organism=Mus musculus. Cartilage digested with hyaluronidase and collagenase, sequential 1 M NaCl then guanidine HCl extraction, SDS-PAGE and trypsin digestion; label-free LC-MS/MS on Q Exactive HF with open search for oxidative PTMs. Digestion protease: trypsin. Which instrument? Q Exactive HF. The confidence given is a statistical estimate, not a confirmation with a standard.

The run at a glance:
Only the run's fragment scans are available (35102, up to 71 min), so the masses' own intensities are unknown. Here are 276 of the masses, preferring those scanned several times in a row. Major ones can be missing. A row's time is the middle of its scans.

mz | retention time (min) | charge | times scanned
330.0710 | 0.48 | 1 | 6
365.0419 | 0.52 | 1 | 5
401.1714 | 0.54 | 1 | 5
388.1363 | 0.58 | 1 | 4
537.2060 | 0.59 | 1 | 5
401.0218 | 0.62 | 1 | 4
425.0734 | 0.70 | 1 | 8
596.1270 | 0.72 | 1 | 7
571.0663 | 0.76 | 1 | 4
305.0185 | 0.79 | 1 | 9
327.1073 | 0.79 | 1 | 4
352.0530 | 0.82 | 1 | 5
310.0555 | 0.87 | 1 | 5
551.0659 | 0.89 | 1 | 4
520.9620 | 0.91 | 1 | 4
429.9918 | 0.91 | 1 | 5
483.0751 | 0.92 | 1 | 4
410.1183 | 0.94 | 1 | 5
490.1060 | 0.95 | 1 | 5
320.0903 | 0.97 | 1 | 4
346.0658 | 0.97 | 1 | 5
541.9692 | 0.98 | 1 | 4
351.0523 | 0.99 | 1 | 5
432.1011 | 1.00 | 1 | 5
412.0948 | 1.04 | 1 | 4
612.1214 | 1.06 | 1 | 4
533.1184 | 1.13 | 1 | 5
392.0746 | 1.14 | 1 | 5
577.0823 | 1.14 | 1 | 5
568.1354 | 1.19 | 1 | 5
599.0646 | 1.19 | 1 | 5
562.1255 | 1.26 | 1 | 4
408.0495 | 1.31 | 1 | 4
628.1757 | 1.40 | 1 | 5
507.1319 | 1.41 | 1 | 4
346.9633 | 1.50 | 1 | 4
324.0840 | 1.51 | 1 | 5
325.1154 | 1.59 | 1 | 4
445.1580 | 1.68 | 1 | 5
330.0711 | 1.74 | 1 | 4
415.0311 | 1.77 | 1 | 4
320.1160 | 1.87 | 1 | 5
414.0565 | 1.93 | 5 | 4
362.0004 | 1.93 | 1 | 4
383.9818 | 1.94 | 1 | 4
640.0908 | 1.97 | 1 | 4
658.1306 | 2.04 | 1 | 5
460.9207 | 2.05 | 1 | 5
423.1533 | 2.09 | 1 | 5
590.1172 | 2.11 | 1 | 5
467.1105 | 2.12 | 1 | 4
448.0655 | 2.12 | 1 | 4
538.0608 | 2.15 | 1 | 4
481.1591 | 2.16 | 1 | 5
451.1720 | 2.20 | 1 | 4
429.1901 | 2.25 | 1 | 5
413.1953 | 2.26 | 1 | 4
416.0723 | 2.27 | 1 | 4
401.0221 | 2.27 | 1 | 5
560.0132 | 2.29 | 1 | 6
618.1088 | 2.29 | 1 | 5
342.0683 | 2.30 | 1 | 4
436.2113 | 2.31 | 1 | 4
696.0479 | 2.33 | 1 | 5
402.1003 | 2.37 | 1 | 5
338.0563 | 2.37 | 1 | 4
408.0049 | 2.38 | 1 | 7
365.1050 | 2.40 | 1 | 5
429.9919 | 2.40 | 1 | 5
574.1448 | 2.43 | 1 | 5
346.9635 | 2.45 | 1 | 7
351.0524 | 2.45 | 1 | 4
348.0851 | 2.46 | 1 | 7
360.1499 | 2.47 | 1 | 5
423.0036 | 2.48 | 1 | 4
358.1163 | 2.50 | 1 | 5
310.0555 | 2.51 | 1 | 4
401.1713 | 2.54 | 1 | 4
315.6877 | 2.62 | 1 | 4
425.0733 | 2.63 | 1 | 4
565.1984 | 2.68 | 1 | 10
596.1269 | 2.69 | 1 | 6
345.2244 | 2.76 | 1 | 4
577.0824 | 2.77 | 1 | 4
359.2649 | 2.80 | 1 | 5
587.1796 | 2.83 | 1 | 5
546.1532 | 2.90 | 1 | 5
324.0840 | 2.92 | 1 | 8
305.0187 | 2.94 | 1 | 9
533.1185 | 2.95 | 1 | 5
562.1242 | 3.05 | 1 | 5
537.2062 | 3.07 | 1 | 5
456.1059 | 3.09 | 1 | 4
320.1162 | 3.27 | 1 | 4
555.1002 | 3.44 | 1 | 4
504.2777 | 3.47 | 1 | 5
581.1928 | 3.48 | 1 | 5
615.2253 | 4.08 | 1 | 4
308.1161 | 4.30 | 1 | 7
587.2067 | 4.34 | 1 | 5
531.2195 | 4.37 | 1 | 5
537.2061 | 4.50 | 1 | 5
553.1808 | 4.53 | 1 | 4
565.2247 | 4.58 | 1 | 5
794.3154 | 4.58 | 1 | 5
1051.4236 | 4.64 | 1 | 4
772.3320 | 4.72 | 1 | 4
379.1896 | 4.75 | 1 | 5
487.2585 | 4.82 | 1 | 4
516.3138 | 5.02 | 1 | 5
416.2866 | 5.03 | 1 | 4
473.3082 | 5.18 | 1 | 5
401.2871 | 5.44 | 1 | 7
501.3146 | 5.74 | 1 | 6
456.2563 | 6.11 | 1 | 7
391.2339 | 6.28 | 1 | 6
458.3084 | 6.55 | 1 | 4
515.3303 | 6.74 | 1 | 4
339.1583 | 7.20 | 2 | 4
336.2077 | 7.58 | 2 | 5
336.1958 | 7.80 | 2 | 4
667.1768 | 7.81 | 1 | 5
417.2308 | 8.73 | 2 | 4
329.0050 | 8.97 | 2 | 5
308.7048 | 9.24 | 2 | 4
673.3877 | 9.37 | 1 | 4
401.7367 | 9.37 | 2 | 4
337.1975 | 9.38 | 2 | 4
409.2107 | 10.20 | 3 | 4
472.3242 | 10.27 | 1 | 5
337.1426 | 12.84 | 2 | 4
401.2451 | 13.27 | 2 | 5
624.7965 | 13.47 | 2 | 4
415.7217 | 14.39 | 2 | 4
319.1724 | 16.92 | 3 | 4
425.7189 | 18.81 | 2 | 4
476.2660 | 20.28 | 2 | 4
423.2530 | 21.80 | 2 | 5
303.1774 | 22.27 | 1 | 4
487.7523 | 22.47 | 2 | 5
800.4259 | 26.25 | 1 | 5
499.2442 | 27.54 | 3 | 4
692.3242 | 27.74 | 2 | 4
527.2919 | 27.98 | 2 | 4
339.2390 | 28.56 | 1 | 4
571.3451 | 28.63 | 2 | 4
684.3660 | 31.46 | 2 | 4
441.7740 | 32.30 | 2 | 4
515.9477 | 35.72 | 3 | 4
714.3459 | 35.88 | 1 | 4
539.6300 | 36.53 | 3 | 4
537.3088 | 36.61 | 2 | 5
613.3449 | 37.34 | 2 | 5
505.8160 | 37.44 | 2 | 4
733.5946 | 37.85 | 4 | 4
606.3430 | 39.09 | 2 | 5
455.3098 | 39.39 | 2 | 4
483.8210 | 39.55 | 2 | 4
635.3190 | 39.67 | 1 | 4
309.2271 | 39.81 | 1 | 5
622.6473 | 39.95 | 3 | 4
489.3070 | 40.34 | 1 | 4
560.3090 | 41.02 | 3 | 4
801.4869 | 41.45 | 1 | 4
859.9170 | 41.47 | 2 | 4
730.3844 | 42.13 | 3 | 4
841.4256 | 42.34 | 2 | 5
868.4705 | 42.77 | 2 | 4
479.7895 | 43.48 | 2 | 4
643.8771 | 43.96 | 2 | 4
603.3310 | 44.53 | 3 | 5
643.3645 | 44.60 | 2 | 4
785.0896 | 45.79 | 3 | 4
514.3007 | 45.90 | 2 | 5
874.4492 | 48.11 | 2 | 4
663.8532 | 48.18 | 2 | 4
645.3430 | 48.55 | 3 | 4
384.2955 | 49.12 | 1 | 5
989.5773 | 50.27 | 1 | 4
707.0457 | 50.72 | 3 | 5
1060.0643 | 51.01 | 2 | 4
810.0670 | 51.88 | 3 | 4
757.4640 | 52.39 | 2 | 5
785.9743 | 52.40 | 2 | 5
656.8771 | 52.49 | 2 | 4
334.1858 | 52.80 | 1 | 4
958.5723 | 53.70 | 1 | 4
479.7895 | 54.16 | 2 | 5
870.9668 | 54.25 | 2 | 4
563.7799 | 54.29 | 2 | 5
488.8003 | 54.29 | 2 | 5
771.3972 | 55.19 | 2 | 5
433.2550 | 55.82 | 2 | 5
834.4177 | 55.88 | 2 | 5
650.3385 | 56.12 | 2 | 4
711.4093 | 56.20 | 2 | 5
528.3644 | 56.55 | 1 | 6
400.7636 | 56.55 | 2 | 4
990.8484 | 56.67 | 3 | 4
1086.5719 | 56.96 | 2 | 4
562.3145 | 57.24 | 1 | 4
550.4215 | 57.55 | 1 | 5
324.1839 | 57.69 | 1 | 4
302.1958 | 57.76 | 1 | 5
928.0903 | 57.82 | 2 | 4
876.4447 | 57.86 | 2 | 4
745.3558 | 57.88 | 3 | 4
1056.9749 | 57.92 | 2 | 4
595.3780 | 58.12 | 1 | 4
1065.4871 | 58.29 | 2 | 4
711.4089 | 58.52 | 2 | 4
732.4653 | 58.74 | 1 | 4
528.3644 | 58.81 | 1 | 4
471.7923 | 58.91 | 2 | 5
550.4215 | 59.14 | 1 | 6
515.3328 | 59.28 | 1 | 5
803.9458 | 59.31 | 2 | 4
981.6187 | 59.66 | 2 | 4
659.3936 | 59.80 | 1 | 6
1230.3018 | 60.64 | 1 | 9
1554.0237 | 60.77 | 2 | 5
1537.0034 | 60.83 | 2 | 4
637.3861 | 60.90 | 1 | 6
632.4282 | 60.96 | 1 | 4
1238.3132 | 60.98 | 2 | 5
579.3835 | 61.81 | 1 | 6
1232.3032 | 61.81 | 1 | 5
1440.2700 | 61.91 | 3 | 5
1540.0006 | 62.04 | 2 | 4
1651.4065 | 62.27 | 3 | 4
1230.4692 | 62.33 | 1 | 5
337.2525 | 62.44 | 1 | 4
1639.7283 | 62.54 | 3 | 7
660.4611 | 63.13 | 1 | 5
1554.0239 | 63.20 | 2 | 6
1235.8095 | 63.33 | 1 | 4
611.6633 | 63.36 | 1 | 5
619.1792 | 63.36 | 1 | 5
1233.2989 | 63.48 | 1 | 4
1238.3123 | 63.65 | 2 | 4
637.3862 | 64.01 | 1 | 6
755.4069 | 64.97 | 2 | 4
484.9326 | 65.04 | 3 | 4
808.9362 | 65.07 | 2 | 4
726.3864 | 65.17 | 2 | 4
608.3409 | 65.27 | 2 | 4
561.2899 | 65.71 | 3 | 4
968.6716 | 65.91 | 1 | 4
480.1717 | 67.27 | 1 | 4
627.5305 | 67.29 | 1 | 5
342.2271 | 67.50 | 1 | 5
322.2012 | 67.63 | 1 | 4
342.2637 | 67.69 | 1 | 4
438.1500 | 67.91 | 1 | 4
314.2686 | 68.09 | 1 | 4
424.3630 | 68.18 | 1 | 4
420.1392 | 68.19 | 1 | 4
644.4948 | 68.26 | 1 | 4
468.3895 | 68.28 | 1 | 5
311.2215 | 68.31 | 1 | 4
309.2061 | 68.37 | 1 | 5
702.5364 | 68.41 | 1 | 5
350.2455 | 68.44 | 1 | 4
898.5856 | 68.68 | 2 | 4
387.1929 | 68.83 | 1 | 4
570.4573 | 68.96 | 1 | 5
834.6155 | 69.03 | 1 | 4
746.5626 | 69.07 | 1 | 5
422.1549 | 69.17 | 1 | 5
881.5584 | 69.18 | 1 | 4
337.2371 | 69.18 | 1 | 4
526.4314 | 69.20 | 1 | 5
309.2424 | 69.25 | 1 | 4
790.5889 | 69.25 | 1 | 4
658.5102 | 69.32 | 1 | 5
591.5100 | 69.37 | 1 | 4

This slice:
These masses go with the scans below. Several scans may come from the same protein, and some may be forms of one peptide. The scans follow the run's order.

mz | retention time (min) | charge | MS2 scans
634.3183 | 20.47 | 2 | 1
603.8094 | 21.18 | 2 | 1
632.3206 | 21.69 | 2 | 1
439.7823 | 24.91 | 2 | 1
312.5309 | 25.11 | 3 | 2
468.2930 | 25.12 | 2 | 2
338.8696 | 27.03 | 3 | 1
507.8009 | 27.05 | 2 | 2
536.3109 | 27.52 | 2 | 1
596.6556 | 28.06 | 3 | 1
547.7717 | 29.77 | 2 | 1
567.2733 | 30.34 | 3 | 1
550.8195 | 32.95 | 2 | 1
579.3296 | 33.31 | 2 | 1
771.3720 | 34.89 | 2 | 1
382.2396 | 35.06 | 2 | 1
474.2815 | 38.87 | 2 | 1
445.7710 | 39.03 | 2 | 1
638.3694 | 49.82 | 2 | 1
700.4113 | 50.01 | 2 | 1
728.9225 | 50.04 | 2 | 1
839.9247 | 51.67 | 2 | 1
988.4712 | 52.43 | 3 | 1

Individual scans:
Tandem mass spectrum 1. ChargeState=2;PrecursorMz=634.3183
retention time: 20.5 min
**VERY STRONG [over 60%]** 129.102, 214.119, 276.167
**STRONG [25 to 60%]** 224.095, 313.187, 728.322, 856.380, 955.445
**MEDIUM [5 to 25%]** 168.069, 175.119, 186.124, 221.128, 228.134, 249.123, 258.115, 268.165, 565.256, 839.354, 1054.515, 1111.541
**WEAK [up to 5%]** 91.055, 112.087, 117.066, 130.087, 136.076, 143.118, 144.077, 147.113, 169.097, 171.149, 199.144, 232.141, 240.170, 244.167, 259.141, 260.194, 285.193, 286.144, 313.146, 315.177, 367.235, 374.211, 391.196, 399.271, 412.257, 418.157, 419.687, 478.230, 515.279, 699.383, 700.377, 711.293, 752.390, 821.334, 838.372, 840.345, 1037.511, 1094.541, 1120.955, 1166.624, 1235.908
Shortlist:
1. (+57.02)-VGVVQYSSDTR (85%)
From: Collagen alpha-1(XII) chain (Col12a1, Q60847)
Matched peaks: 112.09 imm. R-NH3, 129.10 a1, 136.08 imm. Y, 171.15 VV-CO internal, 175.12 y1, 186.12 a2, 199.14 VV internal, 214.12 b2, 228.13 VQ internal, 259.14 y2-NH3, 276.17 y2, 285.19 a3, 313.19 b3, 391.20 y3, 412.26 b4, 419.69 y7-H2O^2+, 478.23 y4, 565.26 y5, 711.29 y6-NH3, 728.32 y6, 838.37 y7-H2O, 839.35 y7-NH3, 856.38 y7, 955.45 y8, 1054.52 y9, 1111.54 y10

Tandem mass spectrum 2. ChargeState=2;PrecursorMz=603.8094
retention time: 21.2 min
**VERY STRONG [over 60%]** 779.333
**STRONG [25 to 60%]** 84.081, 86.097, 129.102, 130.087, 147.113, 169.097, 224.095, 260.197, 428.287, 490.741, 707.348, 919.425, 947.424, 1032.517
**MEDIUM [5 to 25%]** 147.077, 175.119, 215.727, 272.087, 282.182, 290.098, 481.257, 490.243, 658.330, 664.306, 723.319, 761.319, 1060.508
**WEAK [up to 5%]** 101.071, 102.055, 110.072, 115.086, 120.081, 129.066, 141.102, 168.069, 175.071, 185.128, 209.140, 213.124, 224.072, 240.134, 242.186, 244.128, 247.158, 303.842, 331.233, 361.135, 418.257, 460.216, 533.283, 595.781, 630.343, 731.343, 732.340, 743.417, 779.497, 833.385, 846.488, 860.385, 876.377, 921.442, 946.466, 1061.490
Shortlist:
1. SSDAFRDPAIK (99%)
From: Collagen alpha-1(XII) chain (Col12a1, Q60847)
Matched peaks: 84.08 imm. K-NH3, 86.10 imm. L/I, 120.08 imm. F, 129.10 y1-H2O, 130.09 y1-NH3, 141.10 PA-CO internal, 147.08 a2, 147.11 y1, 169.10 PA internal, 175.07 b2, 185.13 AI internal, 242.19 y2-H2O, 260.20 y2, 272.09 b3-H2O, 282.18 PAI internal, 290.10 b3, 331.23 y3, 361.14 b4, 428.29 y4, 490.24 DAFR internal, 664.31 b6, 761.32 b7-H2O, 779.33 b7, 846.49 y7, 876.38 b8, 919.43 a9, 947.42 b9, 1032.52 a10, 1060.51 b10

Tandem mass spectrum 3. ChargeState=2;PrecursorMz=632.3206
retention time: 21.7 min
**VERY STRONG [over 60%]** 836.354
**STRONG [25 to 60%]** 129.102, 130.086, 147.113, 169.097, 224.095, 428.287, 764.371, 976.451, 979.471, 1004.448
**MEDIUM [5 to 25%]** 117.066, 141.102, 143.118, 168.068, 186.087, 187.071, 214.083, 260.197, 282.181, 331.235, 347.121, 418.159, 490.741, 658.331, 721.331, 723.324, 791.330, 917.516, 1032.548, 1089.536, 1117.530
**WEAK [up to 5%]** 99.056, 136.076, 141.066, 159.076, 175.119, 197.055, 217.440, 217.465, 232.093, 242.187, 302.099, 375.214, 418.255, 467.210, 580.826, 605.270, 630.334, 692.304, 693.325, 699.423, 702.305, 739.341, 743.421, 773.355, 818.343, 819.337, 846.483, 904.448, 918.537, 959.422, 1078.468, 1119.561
Relative to scan 2, this peptide measures about 57.02 Da heavier. Shared peaks include that scan's y1, y2, y3, y4 and y7. Moved by the same mass: that scan's b2 to 232.09, b3 to 347.12, b4 to 418.16, b6 to 721.33, b7 to 836.35.
Shortlist:
1. (+57.02)-SSDAFRDPAIK (75%)
From: Collagen alpha-1(XII) chain (Col12a1, Q60847), if the peptide is right
Matched peaks: 117.07 a1, 129.10 y1-H2O, 130.09 y1-NH3, 141.10 PA-CO internal, 147.11 y1, 159.08 DA-CO internal, 169.10 PA internal, 187.07 DA internal, 214.08 b2-H2O, 232.09 b2, 242.19 y2-H2O, 260.20 y2, 282.18 PAI internal, 331.24 y3, 347.12 b3, 375.21 AFR internal, 418.16 b4, 428.29 y4, 467.21 b8^2+, 699.42 y6, 721.33 b6, 818.34 b7-H2O, 819.34 b7-NH3, 836.35 b7, 846.48 y7, 917.52 y8, 976.45 a9, 1004.45 b9, 1032.55 y9, 1089.54 a10, 1117.53 b10

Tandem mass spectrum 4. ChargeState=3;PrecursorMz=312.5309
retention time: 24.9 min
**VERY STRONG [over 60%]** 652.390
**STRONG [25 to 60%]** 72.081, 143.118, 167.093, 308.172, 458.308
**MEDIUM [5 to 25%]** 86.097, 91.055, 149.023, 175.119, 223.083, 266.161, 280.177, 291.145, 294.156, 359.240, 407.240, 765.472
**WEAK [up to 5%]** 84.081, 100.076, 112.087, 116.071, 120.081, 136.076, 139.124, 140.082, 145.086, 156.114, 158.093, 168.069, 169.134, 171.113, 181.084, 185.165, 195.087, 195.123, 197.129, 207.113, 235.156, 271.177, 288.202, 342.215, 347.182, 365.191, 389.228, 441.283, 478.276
Shortlist:
1. AVLH(+57.02)VALR (90%)
From: Glucose-6-phosphate isomerase (Gpi, P06745)
Matched peaks: 72.08 imm. V, 86.10 imm. L/I, 112.09 imm. R-NH3, 143.12 a2, 158.09 y1-NH3, 171.11 b2, 175.12 y1, 266.16 H(+57.02)V-CO internal, 271.18 y2-NH3, 280.18 LH(+57.02)-CO internal, 288.20 y2, 294.16 H(+57.02)V internal, 308.17 LH(+57.02) internal, 342.22 y3-NH3, 359.24 y3, 365.19 H(+57.02)VA internal, 407.24 VLH(+57.02) internal, 441.28 y4-NH3, 458.31 y4, 478.28 b4, 652.39 y5, 765.47 y6

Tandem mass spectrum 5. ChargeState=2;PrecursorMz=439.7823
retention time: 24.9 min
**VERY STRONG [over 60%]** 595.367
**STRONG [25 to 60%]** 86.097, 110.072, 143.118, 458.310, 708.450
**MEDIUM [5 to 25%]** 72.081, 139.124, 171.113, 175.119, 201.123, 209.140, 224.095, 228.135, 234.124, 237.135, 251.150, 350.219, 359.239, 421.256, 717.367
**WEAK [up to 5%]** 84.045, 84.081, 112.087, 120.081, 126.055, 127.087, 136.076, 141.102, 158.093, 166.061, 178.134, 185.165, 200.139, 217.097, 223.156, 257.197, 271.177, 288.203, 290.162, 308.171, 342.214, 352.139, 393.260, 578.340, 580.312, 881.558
Compared with scan 4, the neutral mass is about 57.02 Da lighter. Recurring here: that scan's b2, y1, y2, y3 and y4. Moved by the same mass: that scan's b4 to 421.26, y5 to 595.37, y6 to 708.45.
Shortlist:
1. AVLHVALR (99%)
From: Glucose-6-phosphate isomerase (Gpi, P06745)
Matched peaks: 72.08 imm. V, 86.10 imm. L/I, 110.07 imm. H, 112.09 imm. R-NH3, 143.12 a2, 158.09 y1-NH3, 171.11 b2, 175.12 y1, 209.14 HV-CO internal, 223.16 LH-CO internal, 237.14 HV internal, 251.15 LH internal, 271.18 y2-NH3, 288.20 y2, 308.17 HVA internal, 342.21 y3-NH3, 350.22 VLH internal, 359.24 y3, 393.26 a4, 421.26 b4, 458.31 y4, 578.34 y5-NH3, 595.37 y5, 708.45 y6

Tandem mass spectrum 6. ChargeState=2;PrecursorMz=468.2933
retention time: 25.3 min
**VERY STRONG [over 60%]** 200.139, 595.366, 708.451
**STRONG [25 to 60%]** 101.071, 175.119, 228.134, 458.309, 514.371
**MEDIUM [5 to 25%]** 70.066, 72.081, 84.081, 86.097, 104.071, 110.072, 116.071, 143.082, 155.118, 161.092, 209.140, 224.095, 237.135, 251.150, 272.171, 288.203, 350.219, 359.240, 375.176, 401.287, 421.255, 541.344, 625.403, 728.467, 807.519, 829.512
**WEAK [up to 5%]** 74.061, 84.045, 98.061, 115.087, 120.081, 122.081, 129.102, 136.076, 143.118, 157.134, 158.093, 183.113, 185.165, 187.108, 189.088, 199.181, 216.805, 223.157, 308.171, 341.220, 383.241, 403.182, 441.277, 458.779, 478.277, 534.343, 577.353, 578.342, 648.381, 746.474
The same neutral mass as scan 4, in a different charge state and at about the same time. A modification may sit on another residue here, which would move the fragments between the two sites. Shared peaks include that scan's b4, y1, y2, y3 and y4.
Shortlist:
1. (+57.02)-AVLHVALR (85%)
From: Glucose-6-phosphate isomerase (Gpi, P06745)
Matched peaks: 72.08 imm. V, 86.10 imm. L/I, 101.07 a1, 110.07 imm. H, 158.09 y1-NH3, 175.12 y1, 200.14 a2, 209.14 HV-CO internal, 223.16 LH-CO internal, 228.13 b2, 237.14 HV internal, 251.15 LH internal, 288.20 y2, 308.17 HVA internal, 341.22 b3, 350.22 VLH internal, 359.24 y3, 421.26 LHVA internal, 441.28 y4-NH3, 458.31 y4, 478.28 b4, 578.34 y5-NH3, 595.37 y5, 648.38 b6, 708.45 y6, 807.52 y7

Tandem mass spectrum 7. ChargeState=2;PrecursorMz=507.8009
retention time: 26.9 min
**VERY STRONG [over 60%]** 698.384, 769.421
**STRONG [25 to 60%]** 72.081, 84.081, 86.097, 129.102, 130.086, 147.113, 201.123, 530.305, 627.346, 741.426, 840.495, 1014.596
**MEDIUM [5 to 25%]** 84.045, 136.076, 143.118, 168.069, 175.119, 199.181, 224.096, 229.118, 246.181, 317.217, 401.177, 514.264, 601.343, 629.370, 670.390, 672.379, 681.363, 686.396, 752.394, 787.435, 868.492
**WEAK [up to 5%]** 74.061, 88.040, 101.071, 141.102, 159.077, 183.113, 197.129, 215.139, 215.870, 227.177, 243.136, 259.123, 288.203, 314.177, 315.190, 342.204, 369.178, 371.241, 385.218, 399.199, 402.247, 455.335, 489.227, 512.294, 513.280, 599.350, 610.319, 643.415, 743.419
Shortlist:
1. REDLLAAVK (99%)
From: Collagen alpha-1(XII) chain (Col12a1, Q60847)
Matched peaks: 72.08 imm. V, 84.05 imm. E-H2O, 84.08 imm. K-NH3, 86.10 imm. L/I, 88.04 imm. D, 129.10 y1-H2O, 130.09 y1-NH3, 147.11 y1, 199.18 LL-CO internal, 201.12 DL-CO internal, 227.18 LL internal, 229.12 DL internal, 246.18 y2, 314.18 b5^2+, 317.22 y3, 342.20 DLL internal, 385.22 b7^2+, 401.18 b3, 514.26 b4, 599.35 a5, 610.32 b5-NH3, 627.35 b5, 670.39 a6, 681.36 b6-NH3, 698.38 b6, 741.43 a7, 752.39 b7-NH3, 769.42 b7, 840.50 a8, 868.49 b8, 1014.60 prec

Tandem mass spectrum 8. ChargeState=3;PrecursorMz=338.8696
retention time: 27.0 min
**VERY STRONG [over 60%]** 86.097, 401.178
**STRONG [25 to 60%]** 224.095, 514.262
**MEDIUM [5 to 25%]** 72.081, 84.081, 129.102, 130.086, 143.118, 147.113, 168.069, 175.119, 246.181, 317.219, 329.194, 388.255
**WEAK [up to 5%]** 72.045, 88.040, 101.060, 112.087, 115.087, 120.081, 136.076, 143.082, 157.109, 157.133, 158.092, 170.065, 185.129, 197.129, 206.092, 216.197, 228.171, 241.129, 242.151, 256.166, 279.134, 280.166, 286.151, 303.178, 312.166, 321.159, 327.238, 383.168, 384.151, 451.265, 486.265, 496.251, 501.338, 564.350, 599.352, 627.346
Same neutral mass as scan 7, at another charge and at about the same time. The peaks in common include scan 7's b3, b4, b5, y1, y2 and y3.
Shortlist:
1. REDLLAAVK (99%)
From: Collagen alpha-1(XII) chain (Col12a1, Q60847)
Matched peaks: 72.08 imm. V, 84.08 imm. K-NH3, 86.10 imm. L/I, 88.04 imm. D, 112.09 imm. R-NH3, 115.09 AA-CO internal, 129.10 y1-H2O, 130.09 y1-NH3, 143.08 AA internal, 147.11 y1, 157.13 LA-CO internal, 185.13 LA internal, 228.17 y2-H2O, 242.15 AAV internal, 246.18 y2, 256.17 LAA internal, 286.15 b2, 317.22 y3, 383.17 b3-H2O, 384.15 b3-NH3, 388.26 y4, 401.18 b3, 486.27 a4, 496.25 b4-H2O, 501.34 y5, 514.26 b4, 599.35 a5, 627.35 b5

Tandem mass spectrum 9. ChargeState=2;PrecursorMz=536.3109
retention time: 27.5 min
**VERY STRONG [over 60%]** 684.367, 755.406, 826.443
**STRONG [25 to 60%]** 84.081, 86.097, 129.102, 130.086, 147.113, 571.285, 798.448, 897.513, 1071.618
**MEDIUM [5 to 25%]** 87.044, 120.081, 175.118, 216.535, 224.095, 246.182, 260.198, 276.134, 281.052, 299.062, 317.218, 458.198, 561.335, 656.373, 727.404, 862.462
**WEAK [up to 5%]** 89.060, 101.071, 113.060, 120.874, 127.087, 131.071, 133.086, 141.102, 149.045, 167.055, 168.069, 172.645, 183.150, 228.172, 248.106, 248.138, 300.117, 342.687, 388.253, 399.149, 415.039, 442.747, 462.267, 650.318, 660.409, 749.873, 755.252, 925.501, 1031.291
Shortlist:
1. (+57.02)-REDLLAAVK (40%)
2. RE(+57.02)DLLAAVK (20%)
3. RED(+57.02)LLAAVK (10%)
From: Collagen alpha-1(XII) chain (Col12a1, Q60847), if the peptide is right
Matched peaks under the best match: 84.08 imm. K-NH3, 86.10 imm. L/I, 129.10 y1-H2O, 130.09 y1-NH3, 147.11 y1, 228.17 y2-H2O, 246.18 y2, 317.22 y3, 342.69 b5^2+, 388.25 y4, 458.20 b3, 571.29 b4, 656.37 a5, 684.37 b5, 727.40 a6, 755.41 b6, 798.45 a7, 826.44 b7, 897.51 a8, 925.50 b8, 1071.62 prec

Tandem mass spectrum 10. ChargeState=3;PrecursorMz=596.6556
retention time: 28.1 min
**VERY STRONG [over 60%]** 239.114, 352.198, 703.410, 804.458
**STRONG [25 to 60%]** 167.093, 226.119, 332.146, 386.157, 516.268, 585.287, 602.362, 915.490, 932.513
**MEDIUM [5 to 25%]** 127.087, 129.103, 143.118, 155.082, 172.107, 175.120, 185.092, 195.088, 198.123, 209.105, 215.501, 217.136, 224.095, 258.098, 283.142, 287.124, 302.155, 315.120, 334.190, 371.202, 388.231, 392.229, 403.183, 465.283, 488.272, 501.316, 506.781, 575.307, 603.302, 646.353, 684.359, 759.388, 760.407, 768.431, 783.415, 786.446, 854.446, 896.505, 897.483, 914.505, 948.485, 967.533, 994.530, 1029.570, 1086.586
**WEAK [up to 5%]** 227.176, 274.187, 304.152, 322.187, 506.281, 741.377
Shortlist:
1. (+57.02)-HHALSVGPQTTTLNVR (80%)
2. H(+57.02)HALSVGPQTTTLNVR (5%)
From: Collagen alpha-1(XII) chain (Col12a1, Q60847)
Matched peaks under the best match: 127.09 GP-CO internal, 155.08 GP internal, 167.09 a1, 175.12 y1, 195.09 b1, 198.12 PQ-CO internal, 209.11 HA internal, 226.12 PQ internal, 274.19 y2, 283.14 GPQ internal, 302.16 b5^2+, 304.15 a2, 322.19 HAL internal, 332.15 b2, 371.20 y3-NH3, 388.23 y3, 403.18 b3, 488.27 a4, 501.32 y4, 506.28 y9-H2O^2+, 506.78 y9-NH3^2+, 516.27 b4, 575.31 a5, 585.29 b5-H2O, 602.36 y5, 603.30 b5, 684.36 b6-H2O, 703.41 y6, 741.38 b7-H2O, 759.39 b7, 786.45 y7-H2O, 804.46 y7, 914.51 y8-H2O, 915.49 y8-NH3, 932.51 y8, 1029.57 y9, 1086.59 y10

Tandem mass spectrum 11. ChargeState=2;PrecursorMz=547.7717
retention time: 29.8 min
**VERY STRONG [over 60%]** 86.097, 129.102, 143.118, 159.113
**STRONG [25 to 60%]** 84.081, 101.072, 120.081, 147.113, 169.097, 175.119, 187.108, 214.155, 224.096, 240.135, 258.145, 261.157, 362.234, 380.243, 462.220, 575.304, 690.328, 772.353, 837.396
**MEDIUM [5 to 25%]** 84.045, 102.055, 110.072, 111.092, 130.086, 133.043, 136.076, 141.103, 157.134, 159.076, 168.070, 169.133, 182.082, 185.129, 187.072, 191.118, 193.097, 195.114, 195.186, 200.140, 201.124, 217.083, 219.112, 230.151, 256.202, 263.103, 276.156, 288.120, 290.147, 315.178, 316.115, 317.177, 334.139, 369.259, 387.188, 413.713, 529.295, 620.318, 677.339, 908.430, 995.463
Shortlist:
1. VSAFDIGEEK (99%)
From: Collagen alpha-1(XII) chain (Col12a1, Q60847)
Matched peaks: 84.05 imm. E-H2O, 84.08 imm. K-NH3, 86.10 imm. L/I, 102.06 imm. E, 120.08 imm. F, 129.10 y1-H2O, 130.09 y1-NH3, 147.11 y1, 159.08 SA internal, 159.11 a2, 169.10 b2-H2O, 187.07 GE internal, 187.11 b2, 191.12 AF-CO internal, 219.11 AF internal, 230.15 a3, 240.14 b3-H2O, 258.15 b3, 263.10 FD internal, 276.16 y2, 316.12 GEE internal, 334.14 AFD internal, 387.19 y3-H2O, 462.22 y4, 575.30 y5, 690.33 y6, 837.40 y7, 908.43 y8, 995.46 y9

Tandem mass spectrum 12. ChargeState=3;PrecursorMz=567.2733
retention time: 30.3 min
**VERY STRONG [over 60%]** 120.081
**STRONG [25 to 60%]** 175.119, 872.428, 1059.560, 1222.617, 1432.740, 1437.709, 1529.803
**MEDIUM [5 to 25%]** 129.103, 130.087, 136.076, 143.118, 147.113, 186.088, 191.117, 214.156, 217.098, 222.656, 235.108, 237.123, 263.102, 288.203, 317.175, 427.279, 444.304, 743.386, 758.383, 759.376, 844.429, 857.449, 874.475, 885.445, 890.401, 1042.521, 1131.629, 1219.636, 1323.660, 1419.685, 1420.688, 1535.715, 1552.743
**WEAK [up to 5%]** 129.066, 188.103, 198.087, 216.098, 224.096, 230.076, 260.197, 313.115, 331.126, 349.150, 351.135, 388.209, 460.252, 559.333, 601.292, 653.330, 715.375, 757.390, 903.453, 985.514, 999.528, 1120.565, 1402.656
Shortlist:
1. FDNTYGQVSEDLRR (99%)
From: Fibrinogen alpha chain (Fga, E9PV24)
Matched peaks: 120.08 imm. F, 136.08 imm. Y, 175.12 y1, 186.09 GQ internal, 188.10 NT-CO internal, 198.09 NT-H2O internal, 216.10 NT internal, 222.66 y3^2+, 230.08 DN internal, 235.11 a2, 263.10 b2, 313.12 DNT-H2O internal, 331.13 DNT internal, 349.15 a3, 388.21 y6^2+, 427.28 y3-NH3, 444.30 y3, 559.33 y4, 653.33 y11-H2O^2+, 757.39 y6-H2O, 758.38 y6-NH3, 857.45 y7-NH3, 874.48 y7, 985.51 y8-NH3, 1042.52 y9-NH3, 1059.56 y9, 1222.62 y10, 1323.66 y11, 1419.69 y12-H2O, 1420.69 y12-NH3, 1437.71 y12, 1535.72 y13-NH3, 1552.74 y13

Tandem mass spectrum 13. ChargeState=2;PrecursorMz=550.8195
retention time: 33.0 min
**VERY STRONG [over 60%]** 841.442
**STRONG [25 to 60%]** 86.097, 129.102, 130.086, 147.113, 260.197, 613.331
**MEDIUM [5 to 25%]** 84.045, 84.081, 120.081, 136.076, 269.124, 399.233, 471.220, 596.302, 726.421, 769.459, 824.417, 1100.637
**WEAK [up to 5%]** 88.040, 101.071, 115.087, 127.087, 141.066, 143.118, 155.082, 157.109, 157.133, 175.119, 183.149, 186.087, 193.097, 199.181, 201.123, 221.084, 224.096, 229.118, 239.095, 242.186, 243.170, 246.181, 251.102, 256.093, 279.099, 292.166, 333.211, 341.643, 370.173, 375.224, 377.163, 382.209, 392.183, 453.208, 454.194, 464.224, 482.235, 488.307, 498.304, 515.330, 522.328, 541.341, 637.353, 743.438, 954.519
Shortlist:
1. RLEVDIDIK (99%)
From: Fibrinogen alpha chain (Fga, E9PV24)
Matched peaks: 84.05 imm. E-H2O, 84.08 imm. K-NH3, 86.10 imm. L/I, 88.04 imm. D, 129.10 y1-H2O, 130.09 y1-NH3, 147.11 y1, 201.12 EV-CO internal, 229.12 EV internal, 242.19 y2-H2O, 243.17 y2-NH3, 260.20 y2, 375.22 y3, 382.21 b3-NH3, 399.23 b3, 488.31 y4, 498.30 b4, 596.30 b5-NH3, 613.33 b5, 726.42 b6, 824.42 b7-NH3, 841.44 b7, 954.52 b8, 1100.64 prec

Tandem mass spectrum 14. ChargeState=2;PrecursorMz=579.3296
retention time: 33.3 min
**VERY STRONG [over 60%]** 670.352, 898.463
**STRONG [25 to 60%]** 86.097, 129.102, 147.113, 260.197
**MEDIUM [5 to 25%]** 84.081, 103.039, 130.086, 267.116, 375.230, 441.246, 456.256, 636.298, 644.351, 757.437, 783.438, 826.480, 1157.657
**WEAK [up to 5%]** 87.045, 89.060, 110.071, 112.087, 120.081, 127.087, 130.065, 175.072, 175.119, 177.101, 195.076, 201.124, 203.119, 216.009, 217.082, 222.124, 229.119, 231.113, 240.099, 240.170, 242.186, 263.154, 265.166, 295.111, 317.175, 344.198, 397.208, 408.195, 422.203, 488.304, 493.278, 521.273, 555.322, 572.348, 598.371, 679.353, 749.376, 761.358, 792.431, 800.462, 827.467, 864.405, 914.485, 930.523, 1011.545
Against scan 13, this peptide measures about 57.02 Da heavier. Shared peaks include that scan's y1, y2 and y4. Moved by the same mass: that scan's b3 to 456.26, b4 to 555.32, b5 to 670.35, b6 to 783.44, b7 to 898.46.
Shortlist:
1. (+57.02)-RLEVDIDIK (55%)
2. RLE(+57.02)VDIDIK (5%)
From: Fibrinogen alpha chain (Fga, E9PV24), if the peptide is right
Matched peaks under the best match: 84.08 imm. K-NH3, 86.10 imm. L/I, 112.09 imm. R-NH3, 129.10 y1-H2O, 130.09 y1-NH3, 147.11 y1, 201.12 EV-CO internal, 229.12 EV internal, 242.19 y2-H2O, 260.20 y2, 456.26 b3, 488.30 y4, 555.32 b4, 670.35 b5, 783.44 b6, 898.46 b7, 1011.55 b8, 1157.66 prec

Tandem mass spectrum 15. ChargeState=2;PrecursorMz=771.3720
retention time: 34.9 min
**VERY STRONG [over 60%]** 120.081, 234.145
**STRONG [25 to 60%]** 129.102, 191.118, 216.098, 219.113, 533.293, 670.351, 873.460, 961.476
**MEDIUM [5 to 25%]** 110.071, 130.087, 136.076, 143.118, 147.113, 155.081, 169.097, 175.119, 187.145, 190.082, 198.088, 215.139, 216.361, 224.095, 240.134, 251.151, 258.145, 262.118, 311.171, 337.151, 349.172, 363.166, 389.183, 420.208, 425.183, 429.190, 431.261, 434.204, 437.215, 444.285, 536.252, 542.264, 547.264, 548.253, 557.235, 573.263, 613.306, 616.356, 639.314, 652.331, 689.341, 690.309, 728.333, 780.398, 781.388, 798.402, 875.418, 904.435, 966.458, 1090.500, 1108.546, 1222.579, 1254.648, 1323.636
Shortlist:
1. FATNFYQHLADSK (99%)
From: Antithrombin-III (Serpinc1, P32261)
Matched peaks: 110.07 imm. H, 120.08 imm. F, 129.10 y1-H2O, 130.09 y1-NH3, 136.08 imm. Y, 147.11 y1, 191.12 a2, 198.09 TN-H2O internal, 216.10 TN internal, 219.11 b2, 234.15 y2, 251.15 HL internal, 262.12 NF internal, 349.17 y3, 363.17 TNF internal, 420.21 y4, 425.18 NFY internal, 429.19 YQH internal, 434.20 b4, 437.22 HLAD internal, 533.29 y5, 670.35 y6, 780.40 y7-H2O, 781.39 y7-NH3, 798.40 y7, 961.48 y8, 1108.55 y9, 1222.58 y10, 1323.64 y11

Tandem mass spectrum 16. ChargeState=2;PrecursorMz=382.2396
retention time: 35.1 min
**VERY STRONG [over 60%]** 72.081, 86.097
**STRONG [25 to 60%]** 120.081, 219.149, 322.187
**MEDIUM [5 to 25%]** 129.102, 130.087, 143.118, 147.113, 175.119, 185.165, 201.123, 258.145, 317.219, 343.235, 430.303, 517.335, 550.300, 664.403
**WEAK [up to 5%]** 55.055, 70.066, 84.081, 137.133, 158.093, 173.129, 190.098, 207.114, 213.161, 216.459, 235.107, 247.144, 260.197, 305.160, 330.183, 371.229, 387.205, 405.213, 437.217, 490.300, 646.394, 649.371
Shortlist:
1. VFSLGIK (99%)
From: Collagen alpha-1(XII) chain (Col12a1, Q60847)
Matched peaks: 72.08 imm. V, 84.08 imm. K-NH3, 86.10 imm. L/I, 120.08 imm. F, 129.10 y1-H2O, 130.09 y1-NH3, 147.11 y1, 173.13 SL-CO internal, 201.12 SL internal, 207.11 FS-CO internal, 219.15 a2, 235.11 FS internal, 247.14 b2, 258.15 SLG internal, 260.20 y2, 317.22 y3, 371.23 SLGI internal, 405.21 FSLG internal, 430.30 y4, 517.34 y5, 646.39 y6-H2O, 664.40 y6

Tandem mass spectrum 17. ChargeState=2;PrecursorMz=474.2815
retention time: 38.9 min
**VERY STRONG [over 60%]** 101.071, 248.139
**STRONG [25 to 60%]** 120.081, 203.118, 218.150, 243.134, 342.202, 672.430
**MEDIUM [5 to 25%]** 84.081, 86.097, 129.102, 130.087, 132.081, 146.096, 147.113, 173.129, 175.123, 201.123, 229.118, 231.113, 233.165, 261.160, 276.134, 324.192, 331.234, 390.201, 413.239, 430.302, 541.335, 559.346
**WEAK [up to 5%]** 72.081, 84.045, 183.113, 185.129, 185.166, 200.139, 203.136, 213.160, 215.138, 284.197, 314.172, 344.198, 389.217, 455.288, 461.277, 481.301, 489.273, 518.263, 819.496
Shortlist:
1. (+57.02)-AFLEVLAK (90%)
From: Collagen alpha-1(XII) chain (Col12a1, Q60847)
Matched peaks: 72.08 imm. V, 84.05 imm. E-H2O, 84.08 imm. K-NH3, 86.10 imm. L/I, 101.07 a1, 120.08 imm. F, 129.10 y1-H2O, 130.09 y1-NH3, 147.11 y1, 185.13 LA internal, 185.17 VL-CO internal, 200.14 y2-H2O, 201.12 y2-NH3, 213.16 VL internal, 215.14 LE-CO internal, 218.15 y2, 229.12 EV internal, 233.17 FL-CO internal, 243.13 LE internal, 248.14 a2, 261.16 FL internal, 276.13 b2, 284.20 VLA internal, 324.19 LEV-H2O internal, 331.23 y3, 342.20 LEV internal, 389.22 b3, 390.20 FLE internal, 413.24 EVLA internal, 430.30 y4, 455.29 LEVL internal, 489.27 FLEV internal, 518.26 b4, 541.34 y5-H2O, 559.35 y5, 672.43 y6, 819.50 y7

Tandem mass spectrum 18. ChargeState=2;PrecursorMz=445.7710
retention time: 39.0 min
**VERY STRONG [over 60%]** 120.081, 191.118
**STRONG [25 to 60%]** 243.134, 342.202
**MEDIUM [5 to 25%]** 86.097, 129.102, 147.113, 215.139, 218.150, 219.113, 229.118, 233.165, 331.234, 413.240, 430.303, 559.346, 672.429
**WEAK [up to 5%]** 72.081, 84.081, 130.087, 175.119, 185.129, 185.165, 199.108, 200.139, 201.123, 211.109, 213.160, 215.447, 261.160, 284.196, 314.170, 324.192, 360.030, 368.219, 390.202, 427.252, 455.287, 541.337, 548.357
Relative to scan 17, the neutral mass is about 57.02 Da lighter. The peaks in common include that scan's y1, y2, y3, y4, y5 and y6. Shifted by that mass: that scan's b2 to 219.11.
Shortlist:
1. AFLEVLAK (99%)
From: Collagen alpha-1(XII) chain (Col12a1, Q60847)
Matched peaks: 72.08 imm. V, 84.08 imm. K-NH3, 86.10 imm. L/I, 120.08 imm. F, 129.10 y1-H2O, 130.09 y1-NH3, 147.11 y1, 185.13 LA internal, 185.17 VL-CO internal, 191.12 a2, 200.14 y2-H2O, 201.12 y2-NH3, 211.11 EV-H2O internal, 213.16 VL internal, 215.14 LE-CO internal, 218.15 y2, 219.11 b2, 229.12 EV internal, 233.17 FL-CO internal, 243.13 LE internal, 261.16 FL internal, 284.20 VLA internal, 324.19 LEV-H2O internal, 331.23 y3, 342.20 LEV internal, 390.20 FLE internal, 413.24 EVLA internal, 430.30 y4, 455.29 LEVL internal, 541.34 y5-H2O, 559.35 y5, 672.43 y6

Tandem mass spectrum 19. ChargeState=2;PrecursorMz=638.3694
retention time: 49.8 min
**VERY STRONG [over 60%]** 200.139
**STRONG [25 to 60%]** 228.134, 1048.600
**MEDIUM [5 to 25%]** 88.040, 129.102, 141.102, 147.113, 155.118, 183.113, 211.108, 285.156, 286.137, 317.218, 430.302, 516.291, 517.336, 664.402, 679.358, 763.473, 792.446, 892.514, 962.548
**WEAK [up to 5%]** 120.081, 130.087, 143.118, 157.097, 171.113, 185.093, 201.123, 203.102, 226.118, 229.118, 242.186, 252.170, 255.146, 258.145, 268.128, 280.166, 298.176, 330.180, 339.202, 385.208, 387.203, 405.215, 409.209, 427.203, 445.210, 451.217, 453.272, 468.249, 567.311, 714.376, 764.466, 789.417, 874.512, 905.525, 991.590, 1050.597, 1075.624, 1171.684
Relative to scan 16, this peptide measures about 512.26 Da heavier. Shared peaks include scan 16's y1, y3, y4, y5 and y6.
Shortlist:
1. NIGVEVFSLGIK (99%)
From: Collagen alpha-1(XII) chain (Col12a1, Q60847)
Matched peaks: 120.08 imm. F, 129.10 y1-H2O, 130.09 y1-NH3, 143.12 IG-CO internal, 147.11 y1, 157.10 GV internal, 171.11 IG internal, 183.11 SL-H2O internal, 200.14 a2, 201.12 SL internal, 211.11 b2-NH3, 228.13 b2, 229.12 VE internal, 242.19 y2-H2O, 258.15 SLG internal, 268.13 b3-NH3, 285.16 b3, 286.14 GVE internal, 317.22 y3, 385.21 GVEV internal, 405.22 FSLG internal, 430.30 y4, 516.29 y10-NH3^2+, 517.34 y5, 664.40 y6, 763.47 y7, 874.51 y8-H2O, 892.51 y8, 991.59 y9, 1048.60 y10

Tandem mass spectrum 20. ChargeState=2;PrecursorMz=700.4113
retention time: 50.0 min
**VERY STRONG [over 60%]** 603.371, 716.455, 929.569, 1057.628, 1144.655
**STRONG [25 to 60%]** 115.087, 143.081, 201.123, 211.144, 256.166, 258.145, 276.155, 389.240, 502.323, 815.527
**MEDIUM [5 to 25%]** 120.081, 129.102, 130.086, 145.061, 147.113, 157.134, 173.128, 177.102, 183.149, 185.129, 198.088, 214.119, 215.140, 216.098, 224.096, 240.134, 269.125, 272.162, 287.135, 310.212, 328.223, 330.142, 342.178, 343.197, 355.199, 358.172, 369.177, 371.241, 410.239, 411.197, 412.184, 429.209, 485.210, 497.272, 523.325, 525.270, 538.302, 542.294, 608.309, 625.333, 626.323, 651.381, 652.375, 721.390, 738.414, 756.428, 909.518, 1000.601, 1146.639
Shortlist:
1. AALSGANVLTLIEK (99%)
From: Prolow-density lipoprotein receptor-related protein 1 (Lrp1, Q91ZX7)
Matched peaks: 115.09 a2, 129.10 y1-H2O, 130.09 y1-NH3, 143.08 b2, 145.06 SG internal, 147.11 y1, 157.13 AL-CO internal, 173.13 LS-CO internal, 185.13 AL internal, 198.09 SGA-H2O internal, 201.12 LS internal, 214.12 NV internal, 215.14 LT internal, 216.10 SGA internal, 256.17 b3, 258.15 y2-H2O, 272.16 ALS internal, 276.16 y2, 310.21 LTL-H2O internal, 328.22 LTL internal, 330.14 SGAN internal, 342.18 GANV internal, 343.20 b4, 389.24 y3, 502.32 y4, 603.37 y5, 716.46 y6, 815.53 y7, 929.57 y8, 1000.60 y9, 1057.63 y10, 1144.66 y11

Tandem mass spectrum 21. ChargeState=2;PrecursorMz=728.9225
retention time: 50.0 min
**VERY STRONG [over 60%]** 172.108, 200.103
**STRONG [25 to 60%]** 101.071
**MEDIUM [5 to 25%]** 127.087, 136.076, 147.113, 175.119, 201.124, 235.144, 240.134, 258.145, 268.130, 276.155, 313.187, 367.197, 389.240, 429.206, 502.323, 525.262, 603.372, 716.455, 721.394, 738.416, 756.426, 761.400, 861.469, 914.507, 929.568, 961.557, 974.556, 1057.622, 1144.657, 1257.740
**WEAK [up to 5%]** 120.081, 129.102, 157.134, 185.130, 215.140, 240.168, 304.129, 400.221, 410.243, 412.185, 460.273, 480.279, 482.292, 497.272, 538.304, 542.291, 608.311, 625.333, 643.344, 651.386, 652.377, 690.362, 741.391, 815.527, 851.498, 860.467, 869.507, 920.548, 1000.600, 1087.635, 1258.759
Against scan 20, this peptide measures about 57.02 Da heavier. Shared peaks include scan 20's y4, y5, y6, y7, y8, y9, y10 and y11. Shifted by that mass: scan 20's b2 to 200.10, b3 to 313.19, b4 to 400.22.
Shortlist:
1. (+57.02)-AALSGANVLTLIEK (70%)
From: Prolow-density lipoprotein receptor-related protein 1 (Lrp1, Q91ZX7), if the peptide is right
Matched peaks: 101.07 a1, 129.10 y1-H2O, 147.11 y1, 157.13 AL-CO internal, 172.11 a2, 185.13 AL internal, 200.10 b2, 201.12 LS internal, 215.14 LT internal, 258.15 y2-H2O, 276.16 y2, 313.19 b3, 389.24 y3, 400.22 b4, 502.32 y4, 603.37 y5, 716.46 y6, 741.39 b8, 815.53 y7, 929.57 y8, 1000.60 y9, 1057.62 y10, 1144.66 y11, 1257.74 y12

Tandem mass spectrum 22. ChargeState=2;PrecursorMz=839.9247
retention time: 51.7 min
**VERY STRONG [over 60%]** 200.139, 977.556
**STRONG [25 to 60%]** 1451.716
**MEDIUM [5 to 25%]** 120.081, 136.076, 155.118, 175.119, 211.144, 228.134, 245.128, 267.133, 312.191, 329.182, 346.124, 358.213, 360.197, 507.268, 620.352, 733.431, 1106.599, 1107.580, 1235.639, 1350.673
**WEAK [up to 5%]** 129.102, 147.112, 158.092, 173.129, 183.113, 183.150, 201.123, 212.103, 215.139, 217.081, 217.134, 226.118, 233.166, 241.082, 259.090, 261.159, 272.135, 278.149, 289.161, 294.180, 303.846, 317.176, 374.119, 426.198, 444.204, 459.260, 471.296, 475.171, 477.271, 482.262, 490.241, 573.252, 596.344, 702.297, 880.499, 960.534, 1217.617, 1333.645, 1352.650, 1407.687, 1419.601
Shortlist:
1. (+57.02)-AVTDEEPFLIFANR (70%)
From: Prolow-density lipoprotein receptor-related protein 1 (Lrp1, Q91ZX7), if the peptide is right
Matched peaks: 120.08 imm. F, 158.09 y1-NH3, 173.13 VT-CO internal, 175.12 y1, 183.11 VT-H2O internal, 200.14 a2, 201.12 VT internal, 217.08 TD internal, 217.13 PF-CO internal, 228.13 b2, 233.17 FL-CO internal, 245.13 PF internal, 261.16 FL internal, 272.14 y2-NH3, 289.16 y2, 329.18 b3, 346.12 TDE internal, 358.21 PFL internal, 360.20 y3, 374.12 DEE internal, 426.20 b4-H2O, 444.20 b4, 471.30 PFLI internal, 490.24 y4-NH3, 507.27 y4, 573.25 b5, 620.35 y5, 702.30 b6, 733.43 y6, 880.50 y7, 960.53 y8-NH3, 977.56 y8, 1106.60 y9, 1235.64 y10, 1333.65 y11-NH3, 1350.67 y11, 1451.72 y12

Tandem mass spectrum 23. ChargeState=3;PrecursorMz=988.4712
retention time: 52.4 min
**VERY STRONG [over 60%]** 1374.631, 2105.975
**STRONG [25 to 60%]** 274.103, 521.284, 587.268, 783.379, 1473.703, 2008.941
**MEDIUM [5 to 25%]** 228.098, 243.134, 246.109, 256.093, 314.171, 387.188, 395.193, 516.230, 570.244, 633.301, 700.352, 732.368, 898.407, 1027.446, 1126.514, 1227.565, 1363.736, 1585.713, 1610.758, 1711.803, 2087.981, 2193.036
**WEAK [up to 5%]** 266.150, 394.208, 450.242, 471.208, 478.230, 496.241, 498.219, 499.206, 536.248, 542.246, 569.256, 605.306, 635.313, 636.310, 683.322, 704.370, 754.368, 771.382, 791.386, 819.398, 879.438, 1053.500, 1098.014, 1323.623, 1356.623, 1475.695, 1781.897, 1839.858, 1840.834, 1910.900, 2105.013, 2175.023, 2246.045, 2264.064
Shortlist:
1. (+57.02)-SELEAIASPPAETHVFTVEDFDAFQR (60%)
2. SE(+57.02)LEAIASPPAETHVFTVEDFDAFQR (5%)
From: Collagen alpha-1(XII) chain (Col12a1, Q60847), if the peptide is right
Matched peaks under the best match: 243.13 EL internal, 246.11 a2, 256.09 b2-H2O, 266.15 PPA internal, 274.10 b2, 314.17 LEA internal, 387.19 b3, 395.19 PPAE internal, 450.24 y3, 496.24 PPAET internal, 498.22 b4-H2O, 516.23 b4, 521.28 y4, 536.25 PAETH internal, 569.26 b5-H2O, 587.27 b5, 633.30 PPAETH internal, 635.31 PAETHV internal, 636.31 y5, 700.35 b6, 771.38 b7, 783.38 y6, 898.41 y7, 1027.45 y8, 1053.50 y18^2+, 1126.51 y9, 1227.57 y10, 1356.62 y11-H2O, 1374.63 y11, 1473.70 y12, 1610.76 y13, 1711.80 y14, 2008.94 y17, 2087.98 y18-H2O, 2105.98 y18, 2175.02 y19-H2O, 2193.04 y19, 2246.05 y20-H2O, 2264.06 y20

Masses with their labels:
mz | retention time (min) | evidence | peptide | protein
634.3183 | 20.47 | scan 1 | (+57.02)-VGVVQYSSDTR | Col12a1
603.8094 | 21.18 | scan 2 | SSDAFRDPAIK | Col12a1
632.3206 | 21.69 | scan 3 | (+57.02)-SSDAFRDPAIK (uncertain) | Col12a1, if the peptide is right
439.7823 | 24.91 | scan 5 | AVLHVALR | Gpi
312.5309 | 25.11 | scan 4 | AVLH(+57.02)VALR | Gpi
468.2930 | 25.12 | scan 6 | (+57.02)-AVLHVALR | Gpi
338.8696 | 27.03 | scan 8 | REDLLAAVK | Col12a1
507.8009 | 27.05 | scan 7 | REDLLAAVK | Col12a1
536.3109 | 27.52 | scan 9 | (+57.02)-REDLLAAVK (only a guess) | Col12a1, if the peptide is right
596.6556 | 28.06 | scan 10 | (+57.02)-HHALSVGPQTTTLNVR (site uncertain) | Col12a1
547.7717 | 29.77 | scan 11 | VSAFDIGEEK | Col12a1
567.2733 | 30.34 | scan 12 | FDNTYGQVSEDLRR | Fga
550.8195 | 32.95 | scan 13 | RLEVDIDIK | Fga
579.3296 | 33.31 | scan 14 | (+57.02)-RLEVDIDIK (uncertain) | Fga, if the peptide is right
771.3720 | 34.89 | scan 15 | FATNFYQHLADSK | Serpinc1
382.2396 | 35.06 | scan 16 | VFSLGIK | Col12a1
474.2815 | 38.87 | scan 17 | (+57.02)-AFLEVLAK | Col12a1
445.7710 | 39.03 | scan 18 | AFLEVLAK | Col12a1
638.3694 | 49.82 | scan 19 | NIGVEVFSLGIK | Col12a1
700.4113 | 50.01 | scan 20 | AALSGANVLTLIEK | Lrp1
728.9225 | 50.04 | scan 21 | (+57.02)-AALSGANVLTLIEK (uncertain) | Lrp1, if the peptide is right
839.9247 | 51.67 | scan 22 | (+57.02)-AVTDEEPFLIFANR (uncertain) | Lrp1, if the peptide is right
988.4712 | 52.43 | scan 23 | (+57.02)-SELEAIASPPAETHVFTVEDFDAFQR (uncertain) | Col12a1, if the peptide is right

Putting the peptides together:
- Scans 1, 2, 7, 8, 10, 11, 16, 17, 18 and 19: 8 peptides of Collagen alpha-1(XII) chain (Col12a1, Q60847). These scans cover residues 167-176, 179-189, 200-208, 266-277, 377-392, 461-468 and 553-563 of its 3120 residues. Scans 3, 9 and 23 may belong here too.
- Scans 12 and 13: 2 peptides of Fibrinogen alpha chain (Fga, E9PV24). These scans cover residues 124-137 and 169-177 of its 789 residues. Scan 14 may belong here too.